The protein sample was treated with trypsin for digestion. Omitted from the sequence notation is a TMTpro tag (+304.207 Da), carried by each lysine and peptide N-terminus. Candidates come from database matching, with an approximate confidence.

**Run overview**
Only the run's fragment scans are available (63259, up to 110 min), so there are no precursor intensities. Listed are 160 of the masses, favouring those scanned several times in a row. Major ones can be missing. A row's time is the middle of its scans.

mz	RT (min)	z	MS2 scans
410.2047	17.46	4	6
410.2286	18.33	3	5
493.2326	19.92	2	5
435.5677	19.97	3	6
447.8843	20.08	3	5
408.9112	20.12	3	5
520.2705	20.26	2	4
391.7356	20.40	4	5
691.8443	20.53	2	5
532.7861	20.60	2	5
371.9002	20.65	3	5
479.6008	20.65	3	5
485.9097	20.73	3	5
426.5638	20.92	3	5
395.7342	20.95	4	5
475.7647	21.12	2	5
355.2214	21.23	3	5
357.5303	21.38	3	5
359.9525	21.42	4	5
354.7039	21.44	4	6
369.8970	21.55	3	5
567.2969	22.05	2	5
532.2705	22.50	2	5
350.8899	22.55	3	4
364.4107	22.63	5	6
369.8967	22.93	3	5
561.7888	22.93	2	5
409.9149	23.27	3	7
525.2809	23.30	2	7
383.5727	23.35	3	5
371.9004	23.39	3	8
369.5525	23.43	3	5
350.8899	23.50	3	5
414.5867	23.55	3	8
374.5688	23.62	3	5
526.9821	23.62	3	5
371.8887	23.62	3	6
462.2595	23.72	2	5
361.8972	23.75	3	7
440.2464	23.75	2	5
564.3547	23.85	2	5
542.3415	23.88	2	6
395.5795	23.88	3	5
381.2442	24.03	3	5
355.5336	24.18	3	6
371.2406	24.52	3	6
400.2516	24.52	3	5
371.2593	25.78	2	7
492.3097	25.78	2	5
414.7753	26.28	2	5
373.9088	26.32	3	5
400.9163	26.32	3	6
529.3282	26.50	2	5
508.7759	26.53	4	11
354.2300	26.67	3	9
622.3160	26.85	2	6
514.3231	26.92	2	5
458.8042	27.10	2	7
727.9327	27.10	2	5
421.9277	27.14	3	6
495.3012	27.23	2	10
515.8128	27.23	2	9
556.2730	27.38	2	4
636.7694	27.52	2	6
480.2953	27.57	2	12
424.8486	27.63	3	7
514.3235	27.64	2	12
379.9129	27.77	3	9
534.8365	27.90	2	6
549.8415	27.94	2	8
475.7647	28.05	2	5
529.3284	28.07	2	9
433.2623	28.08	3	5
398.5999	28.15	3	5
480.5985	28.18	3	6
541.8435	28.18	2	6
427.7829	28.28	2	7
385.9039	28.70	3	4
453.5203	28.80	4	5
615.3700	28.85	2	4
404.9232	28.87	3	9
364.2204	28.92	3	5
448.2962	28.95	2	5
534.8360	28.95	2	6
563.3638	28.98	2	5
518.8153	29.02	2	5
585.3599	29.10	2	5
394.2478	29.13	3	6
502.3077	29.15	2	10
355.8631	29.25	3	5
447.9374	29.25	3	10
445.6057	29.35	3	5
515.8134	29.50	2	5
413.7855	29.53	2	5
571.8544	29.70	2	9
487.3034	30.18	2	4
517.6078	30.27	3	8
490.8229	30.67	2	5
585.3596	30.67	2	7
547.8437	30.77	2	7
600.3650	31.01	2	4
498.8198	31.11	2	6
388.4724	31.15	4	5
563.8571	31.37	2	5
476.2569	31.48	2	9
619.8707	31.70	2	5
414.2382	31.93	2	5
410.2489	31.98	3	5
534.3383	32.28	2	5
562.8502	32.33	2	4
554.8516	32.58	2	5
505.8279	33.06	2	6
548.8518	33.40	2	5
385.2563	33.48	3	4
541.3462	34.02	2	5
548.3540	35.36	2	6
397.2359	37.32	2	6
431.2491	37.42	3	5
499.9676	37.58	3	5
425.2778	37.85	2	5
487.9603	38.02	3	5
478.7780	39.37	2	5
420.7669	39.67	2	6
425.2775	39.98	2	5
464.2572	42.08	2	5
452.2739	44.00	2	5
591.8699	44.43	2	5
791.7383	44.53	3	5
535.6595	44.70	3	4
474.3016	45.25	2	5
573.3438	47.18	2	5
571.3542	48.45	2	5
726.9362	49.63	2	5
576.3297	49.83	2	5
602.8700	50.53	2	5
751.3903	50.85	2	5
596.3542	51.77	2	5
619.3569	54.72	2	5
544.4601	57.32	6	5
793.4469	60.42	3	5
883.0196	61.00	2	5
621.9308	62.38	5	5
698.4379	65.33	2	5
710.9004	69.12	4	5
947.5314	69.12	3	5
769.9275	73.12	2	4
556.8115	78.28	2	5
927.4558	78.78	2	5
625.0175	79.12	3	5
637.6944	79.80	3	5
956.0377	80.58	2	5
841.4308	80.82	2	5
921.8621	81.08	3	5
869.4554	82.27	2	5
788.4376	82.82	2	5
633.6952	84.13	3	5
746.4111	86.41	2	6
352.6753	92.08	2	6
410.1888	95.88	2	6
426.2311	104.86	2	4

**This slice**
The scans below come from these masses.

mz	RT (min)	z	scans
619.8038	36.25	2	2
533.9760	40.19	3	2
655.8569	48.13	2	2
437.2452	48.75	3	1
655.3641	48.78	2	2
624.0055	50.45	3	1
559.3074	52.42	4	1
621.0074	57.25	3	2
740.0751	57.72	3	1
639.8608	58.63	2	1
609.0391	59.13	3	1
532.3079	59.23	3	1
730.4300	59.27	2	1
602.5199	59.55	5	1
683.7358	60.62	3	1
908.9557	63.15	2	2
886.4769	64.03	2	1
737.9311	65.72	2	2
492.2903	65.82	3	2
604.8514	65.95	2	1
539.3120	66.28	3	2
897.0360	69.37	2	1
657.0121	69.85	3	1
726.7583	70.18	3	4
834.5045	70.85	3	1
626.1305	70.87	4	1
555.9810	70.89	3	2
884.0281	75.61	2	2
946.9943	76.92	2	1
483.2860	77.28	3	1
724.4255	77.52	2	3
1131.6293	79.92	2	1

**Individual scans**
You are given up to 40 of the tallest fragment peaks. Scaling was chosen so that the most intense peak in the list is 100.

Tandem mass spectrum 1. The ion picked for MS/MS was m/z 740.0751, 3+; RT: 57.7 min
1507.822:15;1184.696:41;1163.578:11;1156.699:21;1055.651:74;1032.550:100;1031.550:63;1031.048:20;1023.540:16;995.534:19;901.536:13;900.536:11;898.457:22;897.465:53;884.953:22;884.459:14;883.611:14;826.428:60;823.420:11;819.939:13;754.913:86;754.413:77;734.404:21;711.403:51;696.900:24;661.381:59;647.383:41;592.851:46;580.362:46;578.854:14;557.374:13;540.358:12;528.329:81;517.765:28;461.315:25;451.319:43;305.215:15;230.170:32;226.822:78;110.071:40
Explained peaks: 451.32 = y1 | 580.36 = y2 | 711.40 = y3 | 826.43 = y4 | 897.47 = y5 | 517.77 = y6++ | 1163.58 = y7 | 461.32 = b1 | 883.61 = b5 | 1055.65 = b7 | 528.33 = b7++ | 1184.70 = b8 | 592.85 = b8++ | 661.38 = b9++ | 696.90 = b10++ | 1507.82 = b11 | 754.41 = b11++ | 819.94 = b12++ | 884.46 = b13++ | 557.37 = b2-NH3 | 1156.70 = a8 | 734.40 = prec-NH3+++ | 110.07 = Imm-H | 305.22 = intact tag | 754.91 = b11++ 13C | 884.95 = b13++ 13C
Likeliest peptide: RIPIVGDEHADMEK [high]

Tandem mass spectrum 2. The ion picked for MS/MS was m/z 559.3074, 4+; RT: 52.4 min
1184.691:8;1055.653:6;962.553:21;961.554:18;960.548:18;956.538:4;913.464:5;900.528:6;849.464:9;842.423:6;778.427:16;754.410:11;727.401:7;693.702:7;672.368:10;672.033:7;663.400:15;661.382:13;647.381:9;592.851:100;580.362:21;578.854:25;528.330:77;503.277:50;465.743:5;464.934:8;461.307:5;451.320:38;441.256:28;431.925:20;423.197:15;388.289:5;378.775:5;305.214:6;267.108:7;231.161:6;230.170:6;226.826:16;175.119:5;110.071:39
Against scan 1, this peptide measures about 16.00 Da heavier. The peaks in common include that scan's b7, b7++, b8, b8++, b9++, b11++, y1 and y2. Shifted by that mass: scan 1's y3 to 727.40, y4 to 842.42, y5 to 913.46.
Explained peaks: 451.32 = y1 | 580.36 = y2 | 727.40 = y3 | 842.42 = y4 | 913.46 = y5 | 231.16 = b1++ | 1055.65 = b7 | 528.33 = b7++ | 1184.69 = b8 | 592.85 = b8++ | 661.38 = b9++ | 441.26 = b9+++ | 464.93 = b10+++ | 754.41 = b11++ | 503.28 = b11+++ | 663.40 = y3-CH4SO | 778.43 = y4-CH4SO | 849.46 = y5-CH4SO | 267.11 = internal-EH | 110.07 = Imm-H | 305.21 = intact tag
Likeliest peptide: RIPIVGDEHADM[+15.9949]EK [high]

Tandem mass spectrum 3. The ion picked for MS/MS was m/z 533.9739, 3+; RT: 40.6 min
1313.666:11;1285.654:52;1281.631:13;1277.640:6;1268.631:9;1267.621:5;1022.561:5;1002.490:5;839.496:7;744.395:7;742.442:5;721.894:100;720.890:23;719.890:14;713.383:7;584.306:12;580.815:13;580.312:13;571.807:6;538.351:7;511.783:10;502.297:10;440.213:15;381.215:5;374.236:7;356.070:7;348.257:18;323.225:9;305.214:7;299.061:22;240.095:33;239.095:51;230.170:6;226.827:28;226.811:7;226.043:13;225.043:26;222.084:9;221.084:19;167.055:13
Explained peaks: 538.35 = y2 | 742.44 = y4 | 839.50 = y5 | 381.22 = b4++ | 744.40 = b4-NH3 | 305.21 = intact tag
Likeliest peptide: NEGRPGFSK [fairly high]

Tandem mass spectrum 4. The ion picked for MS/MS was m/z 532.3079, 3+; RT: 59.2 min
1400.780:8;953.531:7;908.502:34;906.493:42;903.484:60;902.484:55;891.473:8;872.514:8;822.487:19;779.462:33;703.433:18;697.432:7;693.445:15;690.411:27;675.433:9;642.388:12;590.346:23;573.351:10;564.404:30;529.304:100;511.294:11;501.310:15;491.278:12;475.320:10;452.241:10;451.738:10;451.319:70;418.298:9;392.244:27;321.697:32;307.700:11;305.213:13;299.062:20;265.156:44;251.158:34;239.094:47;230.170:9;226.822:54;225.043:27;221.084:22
Explained peaks: 451.32 = y1 | 564.40 = y2 | 693.45 = y3 | 822.49 = y4 | 953.53 = y5 | 392.24 = b1 | 529.30 = b2 | 265.16 = b2++ | 642.39 = b3 | 321.70 = b3++ | 451.74 = b5++ | 675.43 = y3-H2O | 511.29 = b2-H2O | 501.31 = a2 | 305.21 = intact tag | 452.24 = b5++ 13C
Likeliest peptide: SHLMEELK [high]

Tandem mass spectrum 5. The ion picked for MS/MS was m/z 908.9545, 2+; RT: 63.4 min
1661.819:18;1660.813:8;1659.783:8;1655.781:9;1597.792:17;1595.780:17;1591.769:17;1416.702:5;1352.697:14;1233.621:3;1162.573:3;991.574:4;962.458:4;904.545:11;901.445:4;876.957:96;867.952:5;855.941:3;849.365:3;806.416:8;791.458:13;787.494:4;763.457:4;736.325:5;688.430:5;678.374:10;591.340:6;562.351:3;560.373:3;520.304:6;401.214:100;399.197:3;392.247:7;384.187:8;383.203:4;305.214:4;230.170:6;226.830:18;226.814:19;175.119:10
Explained peaks: 175.12 = y1 | 401.21 = y3 | 392.25 = b1 | 520.30 = b2 | 591.34 = b3 | 678.37 = b4 | 791.46 = b5 | 904.55 = b6 | 991.57 = b7 | 1416.70 = b10 | 383.20 = y3-H2O | 384.19 = y3-NH3 | 962.46 = y8-CH4SO | 1162.57 = y10-CH4SO | 1352.70 = b10-CH4SO | 876.96 = prec-CH4SO++ | 305.21 = intact tag
Likeliest peptide: SQASLLSM[+15.9949]YDPER [high]

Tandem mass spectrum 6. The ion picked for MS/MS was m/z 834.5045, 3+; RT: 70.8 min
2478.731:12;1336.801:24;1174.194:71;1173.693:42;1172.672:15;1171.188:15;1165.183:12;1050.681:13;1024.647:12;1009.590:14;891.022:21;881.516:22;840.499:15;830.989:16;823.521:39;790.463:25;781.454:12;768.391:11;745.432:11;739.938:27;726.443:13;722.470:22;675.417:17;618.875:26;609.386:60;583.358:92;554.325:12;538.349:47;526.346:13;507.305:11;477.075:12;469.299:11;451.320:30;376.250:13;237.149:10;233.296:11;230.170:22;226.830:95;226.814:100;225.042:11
Explained peaks: 451.32 = y1 | 538.35 = y2 | 609.39 = y3 | 722.47 = y4 | 823.52 = y5 | 1336.80 = y10 | 376.25 = b1 | 469.30 = b3++ | 1050.68 = b4 | 583.36 = b5++ | 618.88 = b6++ | 675.42 = b7++ | 739.94 = b8++ | 790.46 = b9++ | 781.45 = b9-H2O++ | 830.99 = b10-H2O++ | 881.52 = b11-H2O++
Likeliest peptide: AEKIN[+0.9840]ALETVTIASK [high]

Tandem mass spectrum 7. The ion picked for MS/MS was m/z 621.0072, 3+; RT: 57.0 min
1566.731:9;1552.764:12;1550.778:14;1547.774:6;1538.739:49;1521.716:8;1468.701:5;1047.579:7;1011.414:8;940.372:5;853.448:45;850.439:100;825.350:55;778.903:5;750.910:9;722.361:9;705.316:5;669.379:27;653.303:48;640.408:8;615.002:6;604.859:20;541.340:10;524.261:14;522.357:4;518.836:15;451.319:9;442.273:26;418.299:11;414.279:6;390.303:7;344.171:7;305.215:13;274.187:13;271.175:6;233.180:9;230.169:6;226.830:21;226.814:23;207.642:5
Explained peaks: 524.26 = y3 | 653.30 = y4 | 825.35 = y6 | 940.37 = y7 | 1011.41 = y8 | 722.36 = y9++ | 418.30 = b1 | 518.84 = b4++ | 604.86 = b6++ | 669.38 = b7++ | 750.91 = b8++ | 344.17 = y2-NH3 | 390.30 = a1 | 615.00 = prec-H2O+++ | 305.22 = intact tag
Likeliest peptide: IKADGDEYWR [high]

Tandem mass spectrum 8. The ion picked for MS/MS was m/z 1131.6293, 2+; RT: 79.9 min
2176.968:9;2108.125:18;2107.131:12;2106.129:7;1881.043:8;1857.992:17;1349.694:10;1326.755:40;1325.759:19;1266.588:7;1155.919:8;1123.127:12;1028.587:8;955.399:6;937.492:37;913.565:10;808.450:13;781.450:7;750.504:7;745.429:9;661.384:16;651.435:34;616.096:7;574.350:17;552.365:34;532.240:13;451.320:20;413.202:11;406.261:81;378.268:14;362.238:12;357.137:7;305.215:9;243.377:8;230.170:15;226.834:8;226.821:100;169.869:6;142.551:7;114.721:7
Explained peaks: 451.32 = y1 | 552.37 = y2 | 651.44 = y3 | 750.50 = y4 | 913.57 = y5 | 1028.59 = y6 | 1325.76 = y9 | 406.26 = b1 | 574.35 = b3 | 661.38 = b4 | 808.45 = b5 | 937.49 = b6 | 1349.69 = b10 | 378.27 = a1 | 413.20 = internal-PSID | 532.24 = internal-PASFE | 305.22 = intact tag
Likeliest peptide: TPASFEPSIDYVVTK [high]

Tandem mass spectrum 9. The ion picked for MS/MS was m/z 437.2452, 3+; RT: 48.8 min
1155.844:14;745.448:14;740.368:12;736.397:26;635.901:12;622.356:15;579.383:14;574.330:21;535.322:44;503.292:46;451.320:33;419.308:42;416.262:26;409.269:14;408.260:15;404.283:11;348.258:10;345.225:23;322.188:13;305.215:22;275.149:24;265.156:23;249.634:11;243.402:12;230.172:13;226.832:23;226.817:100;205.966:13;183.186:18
Explained peaks: 345.23 = y3 | 416.26 = y4 | 503.29 = y5 | 574.33 = y6 | 535.32 = b2 | 622.36 = b3 | 736.40 = b4 | 408.26 = a1 | 305.22 = intact tag
Likeliest peptide: MVSNASALGR [high]

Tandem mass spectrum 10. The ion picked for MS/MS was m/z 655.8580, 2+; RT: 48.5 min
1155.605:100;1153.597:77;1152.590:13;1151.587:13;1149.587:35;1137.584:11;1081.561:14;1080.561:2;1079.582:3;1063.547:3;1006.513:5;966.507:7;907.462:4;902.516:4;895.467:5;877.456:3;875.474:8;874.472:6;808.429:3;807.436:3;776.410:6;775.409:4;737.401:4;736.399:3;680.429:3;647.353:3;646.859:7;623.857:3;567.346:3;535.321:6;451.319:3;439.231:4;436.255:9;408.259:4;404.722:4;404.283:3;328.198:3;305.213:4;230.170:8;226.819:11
Explained peaks: 776.41 = y8 | 875.47 = y9 | 436.26 = b1 | 535.32 = b2 | 737.40 = b4 | 808.43 = b5 | 895.47 = b6 | 966.51 = b7 | 1079.58 = b8 | 328.20 = y3-NH3 | 877.46 = b6-H2O | 408.26 = a1 | 646.86 = prec-H2O++ | 647.35 = prec-NH3++
Likeliest peptide: MVSN[+0.9840]ASALGR [low]

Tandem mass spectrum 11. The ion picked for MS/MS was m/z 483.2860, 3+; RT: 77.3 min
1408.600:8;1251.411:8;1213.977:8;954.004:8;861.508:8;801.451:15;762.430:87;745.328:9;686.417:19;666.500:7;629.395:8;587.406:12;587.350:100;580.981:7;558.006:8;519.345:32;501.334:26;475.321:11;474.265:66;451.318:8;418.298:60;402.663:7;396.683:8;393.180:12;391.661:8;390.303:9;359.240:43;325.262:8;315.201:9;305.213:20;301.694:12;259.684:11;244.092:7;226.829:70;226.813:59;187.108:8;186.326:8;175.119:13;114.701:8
Explained peaks: 175.12 = y1 | 359.24 = y3 | 474.27 = y4 | 587.35 = y5 | 686.42 = y6 | 801.45 = y7 | 418.30 = b1 | 519.35 = b2 | 762.43 = b4 | 501.33 = b2-H2O | 629.40 = b3-H2O | 390.30 = a1 | 244.09 = internal-QD | 305.21 = intact tag
Likeliest peptide: LTQDVLDIAR [high]

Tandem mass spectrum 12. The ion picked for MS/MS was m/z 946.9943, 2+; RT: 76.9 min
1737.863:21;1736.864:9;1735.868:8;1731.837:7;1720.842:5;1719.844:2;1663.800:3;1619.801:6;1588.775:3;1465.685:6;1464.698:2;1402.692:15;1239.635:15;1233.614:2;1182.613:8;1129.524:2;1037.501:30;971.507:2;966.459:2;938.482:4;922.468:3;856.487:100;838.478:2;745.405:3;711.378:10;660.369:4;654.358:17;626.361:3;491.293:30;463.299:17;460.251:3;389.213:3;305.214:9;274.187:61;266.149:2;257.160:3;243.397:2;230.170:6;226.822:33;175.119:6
Explained peaks: 175.12 = y1 | 274.19 = y2 | 389.21 = y3 | 460.25 = y4 | 660.37 = y6 | 856.49 = y8 | 971.51 = y9 | 1182.61 = y11 | 1239.64 = y12 | 1402.69 = y13 | 491.29 = b1 | 654.36 = b2 | 711.38 = b3 | 922.47 = b5 | 1037.50 = b6 | 1233.61 = b8 | 1619.80 = b12 | 257.16 = y2-NH3 | 838.48 = y8-H2O | 463.30 = a1 | 626.36 = a2 | 938.48 = prec-NH3++ | 305.21 = intact tag
Likeliest peptide: WYGPNDPVSLADVR [high]

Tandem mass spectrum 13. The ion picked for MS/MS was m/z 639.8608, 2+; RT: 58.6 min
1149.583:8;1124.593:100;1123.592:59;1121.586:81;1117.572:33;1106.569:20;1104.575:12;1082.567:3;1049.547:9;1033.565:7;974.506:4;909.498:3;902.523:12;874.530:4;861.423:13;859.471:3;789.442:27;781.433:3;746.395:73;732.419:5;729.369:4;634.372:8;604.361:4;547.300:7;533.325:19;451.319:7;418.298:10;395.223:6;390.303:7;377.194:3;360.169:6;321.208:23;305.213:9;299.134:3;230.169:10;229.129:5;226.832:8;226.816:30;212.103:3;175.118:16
Explained peaks: 175.12 = y1 | 377.19 = y3 | 547.30 = y5 | 746.40 = y7 | 861.42 = y8 | 418.30 = b1 | 533.33 = b2 | 604.36 = b3 | 732.42 = b4 | 789.44 = b5 | 902.52 = b6 | 1033.57 = b7 | 229.13 = y2-NH3 | 360.17 = y3-NH3 | 729.37 = y7-NH3 | 390.30 = a1 | 874.53 = a6 | 305.21 = intact tag
Likeliest peptide: LDAQGIMAR [high]

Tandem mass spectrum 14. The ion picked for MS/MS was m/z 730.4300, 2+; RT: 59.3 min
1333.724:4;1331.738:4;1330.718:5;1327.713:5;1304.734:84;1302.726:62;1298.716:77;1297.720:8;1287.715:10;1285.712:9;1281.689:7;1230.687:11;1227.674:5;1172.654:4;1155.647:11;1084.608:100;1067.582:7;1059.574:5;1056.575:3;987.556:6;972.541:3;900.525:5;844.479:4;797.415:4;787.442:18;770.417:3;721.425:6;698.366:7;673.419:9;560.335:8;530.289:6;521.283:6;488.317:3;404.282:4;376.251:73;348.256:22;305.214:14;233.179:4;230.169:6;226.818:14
Explained peaks: 488.32 = y4 | 787.44 = y8 | 900.53 = y9 | 987.56 = y10 | 1084.61 = y11 | 376.25 = b1 | 560.34 = b3 | 673.42 = b4 | 844.48 = b7 | 972.54 = b8 | 1059.57 = b9 | 1172.65 = b10 | 770.42 = y8-NH3 | 1067.58 = y11-NH3 | 348.26 = a1 | 721.43 = prec-H2O++ | 305.21 = intact tag
Likeliest peptide: APSIGGGQSLIR [high]

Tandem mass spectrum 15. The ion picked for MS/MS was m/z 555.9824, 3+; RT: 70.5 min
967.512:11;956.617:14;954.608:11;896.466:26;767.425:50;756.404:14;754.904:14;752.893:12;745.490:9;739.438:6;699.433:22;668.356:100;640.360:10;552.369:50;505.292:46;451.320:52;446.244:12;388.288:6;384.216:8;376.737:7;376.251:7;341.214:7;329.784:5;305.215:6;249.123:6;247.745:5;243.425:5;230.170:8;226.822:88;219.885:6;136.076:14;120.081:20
Explained peaks: 451.32 = y1 | 552.37 = y2 | 699.43 = y3 | 376.25 = b1 | 505.29 = b2 | 668.36 = b3 | 767.43 = b4 | 896.47 = b5 | 967.51 = b6 | 341.21 = y3-H2O++ | 376.74 = y4-H2O++ | 640.36 = a3 | 249.12 = internal-FT | 120.08 = Imm-F | 136.08 = Imm-Y | 305.22 = intact tag
Likeliest peptide: AEYVEAFTK [high]

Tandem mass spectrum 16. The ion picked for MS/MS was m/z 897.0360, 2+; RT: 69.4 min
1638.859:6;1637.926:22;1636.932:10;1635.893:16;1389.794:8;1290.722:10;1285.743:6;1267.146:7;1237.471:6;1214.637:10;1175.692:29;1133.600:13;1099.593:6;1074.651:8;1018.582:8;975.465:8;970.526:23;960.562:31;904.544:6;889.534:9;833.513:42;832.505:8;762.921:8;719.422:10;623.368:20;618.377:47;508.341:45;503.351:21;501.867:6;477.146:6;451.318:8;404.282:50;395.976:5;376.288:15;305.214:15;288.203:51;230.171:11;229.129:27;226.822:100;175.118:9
Explained peaks: 451.32 = y1 | 508.34 = y2 | 623.37 = y3 | 833.51 = y5 | 904.54 = y6 | 1074.65 = y8 | 1175.69 = y9 | 1290.72 = y10 | 1389.79 = y11 | 404.28 = b1 | 503.35 = b2 | 618.38 = b3 | 719.42 = b4 | 832.51 = b5 | 889.53 = b6 | 960.56 = b7 | 1285.74 = b10 | 376.29 = a1 | 305.21 = intact tag
Likeliest peptide: VVN[+0.9840]TLGAPIDGK [high]

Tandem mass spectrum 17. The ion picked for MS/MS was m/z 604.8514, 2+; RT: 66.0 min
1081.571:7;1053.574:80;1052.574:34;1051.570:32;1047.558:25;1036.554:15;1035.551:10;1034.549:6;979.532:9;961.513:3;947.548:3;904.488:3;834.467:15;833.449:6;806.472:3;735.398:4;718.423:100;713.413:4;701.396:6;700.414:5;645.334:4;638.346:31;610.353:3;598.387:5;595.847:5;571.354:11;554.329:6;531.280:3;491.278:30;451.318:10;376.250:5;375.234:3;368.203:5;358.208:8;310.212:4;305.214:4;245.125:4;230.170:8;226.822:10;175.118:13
Explained peaks: 175.12 = y1 | 375.23 = y3 | 571.35 = y5 | 718.42 = y6 | 833.45 = y7 | 376.25 = b1 | 491.28 = b2 | 638.35 = b3 | 735.40 = b4 | 834.47 = b5 | 947.55 = b6 | 245.13 = y2-NH3 | 358.21 = y3-NH3 | 554.33 = y5-NH3 | 700.41 = y6-H2O | 701.40 = y6-NH3 | 610.35 = a3 | 806.47 = a5 | 595.85 = prec-H2O++ | 310.21 = internal-PVL | 305.21 = intact tag
Likeliest peptide: ADFPVLSR [high]

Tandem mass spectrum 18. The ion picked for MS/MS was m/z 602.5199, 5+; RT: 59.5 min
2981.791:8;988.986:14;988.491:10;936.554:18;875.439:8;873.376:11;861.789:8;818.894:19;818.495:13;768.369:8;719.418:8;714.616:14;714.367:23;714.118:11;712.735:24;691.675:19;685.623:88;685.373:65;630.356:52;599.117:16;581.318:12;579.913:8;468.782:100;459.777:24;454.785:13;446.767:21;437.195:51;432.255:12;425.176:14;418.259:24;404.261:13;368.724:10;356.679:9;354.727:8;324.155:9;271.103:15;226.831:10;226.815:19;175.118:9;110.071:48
Explained peaks: none made
Likeliest peptide: unidentified

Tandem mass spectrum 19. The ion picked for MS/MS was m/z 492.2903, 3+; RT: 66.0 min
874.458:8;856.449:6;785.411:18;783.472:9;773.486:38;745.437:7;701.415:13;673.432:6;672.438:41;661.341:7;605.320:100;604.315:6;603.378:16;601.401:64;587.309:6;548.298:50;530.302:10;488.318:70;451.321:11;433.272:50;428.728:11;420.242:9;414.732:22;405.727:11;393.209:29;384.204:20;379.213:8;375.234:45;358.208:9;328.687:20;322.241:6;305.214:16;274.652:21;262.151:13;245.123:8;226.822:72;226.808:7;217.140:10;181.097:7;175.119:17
Explained peaks: 175.12 = y1 | 262.15 = y2 | 375.23 = y3 | 488.32 = y4 | 601.40 = y5 | 672.44 = y6 | 773.49 = y7 | 433.27 = b1 | 548.30 = b2 | 605.32 = b3 | 874.46 = b6 | 245.12 = y2-NH3 | 358.21 = y3-NH3 | 587.31 = b3-H2O | 785.41 = b5-H2O | 856.45 = b6-H2O | 305.21 = intact tag
Likeliest peptide: QDGPTALILSR [high]

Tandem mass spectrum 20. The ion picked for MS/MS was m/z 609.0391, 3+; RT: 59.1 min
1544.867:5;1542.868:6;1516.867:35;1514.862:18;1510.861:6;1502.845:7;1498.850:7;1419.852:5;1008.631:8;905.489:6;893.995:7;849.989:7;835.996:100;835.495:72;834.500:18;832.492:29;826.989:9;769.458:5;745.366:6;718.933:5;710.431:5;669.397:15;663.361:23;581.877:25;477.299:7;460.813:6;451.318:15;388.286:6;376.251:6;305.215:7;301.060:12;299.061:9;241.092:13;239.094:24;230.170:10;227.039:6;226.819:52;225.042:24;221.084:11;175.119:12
Explained peaks: 175.12 = y1 | 460.81 = y5++ | 581.88 = y7++ | 1419.85 = y10 | 710.43 = y10++ | 477.30 = b2 | 663.36 = b4 | 905.49 = b6 | 669.40 = b7++ | 718.93 = b8++ | 769.46 = b9++ | 305.22 = intact tag
Likeliest peptide: TAADIEKVTIR [high]

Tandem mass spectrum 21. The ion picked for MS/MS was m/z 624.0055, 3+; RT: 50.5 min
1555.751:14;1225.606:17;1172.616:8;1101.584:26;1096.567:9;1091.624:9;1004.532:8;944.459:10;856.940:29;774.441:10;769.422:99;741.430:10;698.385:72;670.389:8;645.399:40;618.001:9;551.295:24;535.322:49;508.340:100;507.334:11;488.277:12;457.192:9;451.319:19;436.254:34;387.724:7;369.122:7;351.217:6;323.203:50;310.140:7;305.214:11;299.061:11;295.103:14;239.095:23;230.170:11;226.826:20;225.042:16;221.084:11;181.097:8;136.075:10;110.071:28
Explained peaks: 451.32 = y1 | 508.34 = y2 | 645.40 = y3 | 323.20 = y3++ | 774.44 = y4 | 387.72 = y4++ | 1004.53 = y6 | 1101.58 = y7 | 551.30 = y7++ | 1172.62 = y8 | 436.25 = b1 | 535.32 = b2 | 698.39 = b3 | 769.42 = b4 | 1096.57 = b7 | 1225.61 = b8 | 670.39 = a3 | 741.43 = a4 | 618.00 = prec-H2O+++ | 457.19 = internal-PTQ[+0.9840]E | 110.07 = Imm-H | 136.08 = Imm-Y | 305.21 = intact tag
Likeliest peptide: MVYAPTQ[+0.9840]EHGK [high]

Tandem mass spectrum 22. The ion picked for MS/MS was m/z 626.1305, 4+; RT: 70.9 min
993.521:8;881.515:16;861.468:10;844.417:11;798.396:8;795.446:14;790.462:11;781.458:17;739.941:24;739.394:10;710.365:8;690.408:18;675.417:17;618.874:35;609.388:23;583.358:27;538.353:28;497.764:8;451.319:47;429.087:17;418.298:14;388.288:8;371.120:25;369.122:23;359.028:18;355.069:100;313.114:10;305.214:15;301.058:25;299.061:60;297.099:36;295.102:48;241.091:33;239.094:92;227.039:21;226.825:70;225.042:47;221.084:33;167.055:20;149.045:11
The same neutral mass as scan 6, in a different charge state and at about the same time. Shared peaks include scan 6's b5++, b6++, b7++, b8++, b9++, y1, y2 and y3.
Explained peaks: 451.32 = y1 | 538.35 = y2 | 609.39 = y3 | 583.36 = b5++ | 618.87 = b6++ | 675.42 = b7++ | 739.94 = b8++ | 790.46 = b9++ | 781.46 = b9-H2O++ | 881.52 = b11-H2O++ | 305.21 = intact tag
Likeliest peptide: AEKIN[+0.9840]ALETVTIASK [fairly high]

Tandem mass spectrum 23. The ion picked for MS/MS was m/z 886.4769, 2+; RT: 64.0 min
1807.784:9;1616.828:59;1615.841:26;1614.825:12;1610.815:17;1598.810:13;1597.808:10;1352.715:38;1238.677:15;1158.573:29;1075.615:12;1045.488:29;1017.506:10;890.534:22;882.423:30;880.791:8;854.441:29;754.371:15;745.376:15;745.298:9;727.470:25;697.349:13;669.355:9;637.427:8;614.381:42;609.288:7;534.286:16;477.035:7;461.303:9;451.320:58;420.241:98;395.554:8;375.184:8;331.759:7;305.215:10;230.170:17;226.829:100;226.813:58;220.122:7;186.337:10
Explained peaks: 451.32 = y1 | 614.38 = y2 | 727.47 = y3 | 890.53 = y4 | 1075.62 = y6 | 1238.68 = y7 | 1352.72 = y8 | 420.24 = b1 | 534.29 = b2 | 697.35 = b3 | 754.37 = b4 | 882.42 = b5 | 1045.49 = b6 | 1158.57 = b7 | 669.36 = a3 | 305.22 = intact tag
Likeliest peptide: N[+0.9840]NYGQYLYK [high]

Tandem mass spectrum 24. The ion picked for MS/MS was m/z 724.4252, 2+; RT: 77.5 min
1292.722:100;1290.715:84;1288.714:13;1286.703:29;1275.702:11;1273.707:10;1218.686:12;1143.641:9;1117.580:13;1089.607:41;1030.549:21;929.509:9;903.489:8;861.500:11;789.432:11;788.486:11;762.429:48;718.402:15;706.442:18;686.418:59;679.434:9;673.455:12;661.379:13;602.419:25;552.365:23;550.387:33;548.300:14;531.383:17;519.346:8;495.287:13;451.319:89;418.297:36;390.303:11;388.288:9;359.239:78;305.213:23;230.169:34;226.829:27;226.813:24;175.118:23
The same neutral mass as scan 11, in a different charge state and at about the same time. The peaks in common include that scan's b1, b2, b4, y1, y3 and y6.
Explained peaks: 175.12 = y1 | 359.24 = y3 | 686.42 = y6 | 929.51 = y8 | 1030.55 = y9 | 418.30 = b1 | 519.35 = b2 | 762.43 = b4 | 861.50 = b5 | 1089.61 = b7 | 390.30 = a1 | 305.21 = intact tag
Likeliest peptide: LTQDVLDIAR [high]
Another precursor seems to contribute: GGELGANVDIYNLTK (3+), giving 451.32 = y1 | 548.30 = b3 | 552.37 = y2 | 661.38 = b4 | 718.40 = b5 | 1117.58 = b9

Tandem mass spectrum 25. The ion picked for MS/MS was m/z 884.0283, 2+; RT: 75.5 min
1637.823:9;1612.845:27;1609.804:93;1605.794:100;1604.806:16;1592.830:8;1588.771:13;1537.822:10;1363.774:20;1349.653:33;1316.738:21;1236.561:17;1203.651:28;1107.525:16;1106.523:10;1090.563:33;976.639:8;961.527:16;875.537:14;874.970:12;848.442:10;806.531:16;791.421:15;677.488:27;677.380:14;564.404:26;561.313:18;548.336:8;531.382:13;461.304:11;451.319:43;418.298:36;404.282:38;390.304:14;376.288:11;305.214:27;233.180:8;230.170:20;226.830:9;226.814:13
Explained peaks: 451.32 = y1 | 564.40 = y2 | 677.49 = y3 | 806.53 = y4 | 976.64 = y6 | 1363.77 = y10 | 404.28 = b1 | 461.30 = b2 | 548.34 = b3 | 677.38 = b4 | 791.42 = b5 | 848.44 = b6 | 961.53 = b7 | 1090.56 = b8 | 1203.65 = b9 | 1316.74 = b10 | 376.29 = a1 | 305.21 = intact tag
Likeliest peptide: VGSENGLELLK [high]

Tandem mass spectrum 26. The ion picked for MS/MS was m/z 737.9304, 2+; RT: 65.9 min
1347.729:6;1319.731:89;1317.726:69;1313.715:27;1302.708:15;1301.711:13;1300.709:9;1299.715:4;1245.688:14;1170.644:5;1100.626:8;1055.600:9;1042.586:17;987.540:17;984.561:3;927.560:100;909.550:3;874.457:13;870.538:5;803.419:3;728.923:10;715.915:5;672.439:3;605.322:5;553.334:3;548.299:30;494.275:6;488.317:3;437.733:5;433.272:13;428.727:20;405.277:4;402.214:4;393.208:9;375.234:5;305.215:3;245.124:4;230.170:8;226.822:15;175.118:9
Same neutral mass as scan 19, in a different charge state and at about the same time. The peaks in common include that scan's b1, b2, b3, b6, y1, y3, y4 and y6.
Explained peaks: 175.12 = y1 | 375.23 = y3 | 488.32 = y4 | 672.44 = y6 | 870.54 = y8 | 927.56 = y9 | 1042.59 = y10 | 433.27 = b1 | 548.30 = b2 | 605.32 = b3 | 803.42 = b5 | 874.46 = b6 | 987.54 = b7 | 1100.63 = b8 | 245.12 = y2-NH3 | 909.55 = y9-H2O | 405.28 = a1 | 728.92 = prec-H2O++ | 305.22 = intact tag
Likeliest peptide: QDGPTALILSR [high]

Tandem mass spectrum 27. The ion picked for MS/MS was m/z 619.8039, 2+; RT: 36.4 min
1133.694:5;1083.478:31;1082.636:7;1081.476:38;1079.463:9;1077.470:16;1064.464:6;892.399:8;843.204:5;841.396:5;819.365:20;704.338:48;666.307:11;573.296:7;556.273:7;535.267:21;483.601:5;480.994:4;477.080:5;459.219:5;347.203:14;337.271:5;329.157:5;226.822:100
Explained peaks: 347.20 = y3 | 573.30 = y5 | 704.34 = y6 | 819.37 = y7 | 535.27 = b2 | 666.31 = b3 | 892.40 = b5 | 459.22 = y4-NH3 | 556.27 = y5-NH3
Likeliest peptide: DDMPEATR [high]

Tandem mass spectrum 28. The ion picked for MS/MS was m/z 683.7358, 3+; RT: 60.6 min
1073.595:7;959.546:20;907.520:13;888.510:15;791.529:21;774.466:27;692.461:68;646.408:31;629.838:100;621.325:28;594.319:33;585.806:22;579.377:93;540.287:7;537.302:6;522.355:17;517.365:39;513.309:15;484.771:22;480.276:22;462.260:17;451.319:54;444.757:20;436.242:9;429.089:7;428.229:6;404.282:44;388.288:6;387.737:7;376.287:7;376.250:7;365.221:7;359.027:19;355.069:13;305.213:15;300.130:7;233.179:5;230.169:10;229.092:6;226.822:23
Explained peaks: 451.32 = y1 | 522.36 = y2 | 579.38 = y3 | 692.46 = y4 | 791.53 = y5 | 404.28 = b1 | 517.37 = b2 | 646.41 = b3 | 774.47 = b4 | 888.51 = b5 | 959.55 = b6 | 1073.60 = b7 | 376.29 = a1 | 229.09 = internal-NN | 300.13 = internal-NAN | 305.21 = intact tag
Likeliest peptide: VIEQNANNAVIGAK [high]

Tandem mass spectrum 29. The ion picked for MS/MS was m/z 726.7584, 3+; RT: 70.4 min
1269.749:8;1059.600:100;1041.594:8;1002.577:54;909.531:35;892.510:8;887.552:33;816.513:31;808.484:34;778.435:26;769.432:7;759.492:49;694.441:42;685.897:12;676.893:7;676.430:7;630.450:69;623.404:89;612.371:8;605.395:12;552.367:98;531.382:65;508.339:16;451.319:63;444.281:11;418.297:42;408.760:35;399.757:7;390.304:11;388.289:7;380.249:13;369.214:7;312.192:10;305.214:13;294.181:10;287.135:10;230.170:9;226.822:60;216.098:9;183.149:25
Explained peaks: 451.32 = y1 | 552.37 = y2 | 623.40 = y3 | 694.44 = y4 | 808.48 = y5 | 909.53 = y6 | 418.30 = b1 | 531.38 = b2 | 630.45 = b3 | 759.49 = b4 | 816.51 = b5 | 887.55 = b6 | 1002.58 = b7 | 1059.60 = b8 | 605.40 = y3-H2O | 676.43 = y4-H2O | 892.51 = y6-NH3 | 1041.59 = b8-H2O | 390.30 = a1 | 216.10 = internal-TN | 287.14 = internal-TNA | 294.18 = internal-PIT-H2O | 312.19 = internal-PIT | 369.21 = internal-GPIT | 305.21 = intact tag
Likeliest peptide: IIVEGAN[+0.9840]GPITNAATK [high]

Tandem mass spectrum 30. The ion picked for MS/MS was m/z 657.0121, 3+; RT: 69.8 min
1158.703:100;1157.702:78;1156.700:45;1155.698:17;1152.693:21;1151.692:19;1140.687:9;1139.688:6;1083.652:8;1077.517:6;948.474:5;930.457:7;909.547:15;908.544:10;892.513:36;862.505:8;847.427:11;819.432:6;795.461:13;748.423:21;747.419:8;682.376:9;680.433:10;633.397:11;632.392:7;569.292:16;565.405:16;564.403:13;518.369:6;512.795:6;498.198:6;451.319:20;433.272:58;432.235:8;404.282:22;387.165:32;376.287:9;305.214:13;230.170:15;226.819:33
Explained peaks: 432.24 = y3 | 569.29 = y4 | 682.38 = y5 | 795.46 = y6 | 892.51 = y7 | 433.27 = b1 | 847.43 = b5 | 948.47 = b6 | 1077.52 = b7 | 930.46 = b6-H2O | 819.43 = a5 | 305.21 = intact tag
Likeliest peptide: QPN[-17.0265]GYTEPLLHAWR [medium]

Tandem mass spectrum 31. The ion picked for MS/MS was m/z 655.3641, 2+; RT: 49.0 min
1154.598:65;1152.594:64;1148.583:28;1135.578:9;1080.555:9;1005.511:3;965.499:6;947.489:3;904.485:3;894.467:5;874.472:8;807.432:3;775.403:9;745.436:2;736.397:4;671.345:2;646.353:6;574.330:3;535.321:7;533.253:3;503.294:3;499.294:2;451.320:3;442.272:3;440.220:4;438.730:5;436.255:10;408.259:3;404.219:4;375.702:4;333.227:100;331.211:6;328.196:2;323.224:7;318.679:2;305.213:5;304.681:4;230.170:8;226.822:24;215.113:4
Same neutral mass as scan 9, in a different charge state and at about the same time. The peaks in common include scan 9's b2, b4, y5 and y6.
Explained peaks: 503.29 = y5 | 574.33 = y6 | 775.40 = y8 | 874.47 = y9 | 436.26 = b1 | 535.32 = b2 | 736.40 = b4 | 807.43 = b5 | 894.47 = b6 | 965.50 = b7 | 215.11 = y2-NH3 | 328.20 = y3-NH3 | 671.35 = y7-NH3 | 947.49 = b7-H2O | 408.26 = a1 | 646.35 = prec-H2O++ | 305.21 = intact tag
Likeliest peptide: MVSNASALGR [high]

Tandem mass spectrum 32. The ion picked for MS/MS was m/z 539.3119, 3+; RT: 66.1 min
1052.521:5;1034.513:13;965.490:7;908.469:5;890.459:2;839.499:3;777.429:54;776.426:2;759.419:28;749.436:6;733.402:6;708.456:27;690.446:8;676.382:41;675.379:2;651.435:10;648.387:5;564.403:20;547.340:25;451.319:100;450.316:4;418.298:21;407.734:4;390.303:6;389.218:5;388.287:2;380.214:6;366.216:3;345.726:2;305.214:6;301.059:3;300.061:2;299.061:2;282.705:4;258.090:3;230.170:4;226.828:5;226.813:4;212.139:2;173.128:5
Explained peaks: 451.32 = y1 | 564.40 = y2 | 282.71 = y2++ | 651.44 = y3 | 708.46 = y4 | 839.50 = y5 | 418.30 = b1 | 547.34 = b2 | 676.38 = b3 | 777.43 = b4 | 908.47 = b5 | 965.49 = b6 | 1052.52 = b7 | 690.45 = y4-H2O | 345.73 = y4-H2O++ | 759.42 = b4-H2O | 890.46 = b5-H2O | 1034.51 = b7-H2O | 390.30 = a1 | 648.39 = a3 | 749.44 = a4 | 305.21 = intact tag
Likeliest peptide: IEETMGSIK [high]

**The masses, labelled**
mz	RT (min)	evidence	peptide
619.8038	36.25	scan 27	DDMPEATR
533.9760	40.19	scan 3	NEGRPGFSK
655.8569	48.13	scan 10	MVSN[+0.9840]ASALGR (uncertain)
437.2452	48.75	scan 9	MVSNASALGR
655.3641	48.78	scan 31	MVSNASALGR
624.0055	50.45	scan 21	MVYAPTQ[+0.9840]EHGK
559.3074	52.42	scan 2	RIPIVGDEHADM[+15.9949]EK
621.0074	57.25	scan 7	IKADGDEYWR
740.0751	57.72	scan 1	RIPIVGDEHADMEK
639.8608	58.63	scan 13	LDAQGIMAR
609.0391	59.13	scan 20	TAADIEKVTIR
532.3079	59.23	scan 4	SHLMEELK
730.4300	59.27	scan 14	APSIGGGQSLIR
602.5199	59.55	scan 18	unknown
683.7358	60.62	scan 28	VIEQNANNAVIGAK
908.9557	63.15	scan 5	SQASLLSM[+15.9949]YDPER
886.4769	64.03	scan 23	N[+0.9840]NYGQYLYK
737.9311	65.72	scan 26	QDGPTALILSR
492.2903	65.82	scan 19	QDGPTALILSR
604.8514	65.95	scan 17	ADFPVLSR
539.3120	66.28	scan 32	IEETMGSIK
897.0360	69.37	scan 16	VVN[+0.9840]TLGAPIDGK
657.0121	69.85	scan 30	QPN[-17.0265]GYTEPLLHAWR (uncertain)
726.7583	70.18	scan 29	IIVEGAN[+0.9840]GPITNAATK
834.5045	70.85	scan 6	AEKIN[+0.9840]ALETVTIASK
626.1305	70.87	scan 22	AEKIN[+0.9840]ALETVTIASK
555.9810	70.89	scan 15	AEYVEAFTK
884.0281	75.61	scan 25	VGSENGLELLK
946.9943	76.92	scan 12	WYGPNDPVSLADVR
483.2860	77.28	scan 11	LTQDVLDIAR
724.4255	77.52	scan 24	LTQDVLDIAR
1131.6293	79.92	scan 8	TPASFEPSIDYVVTK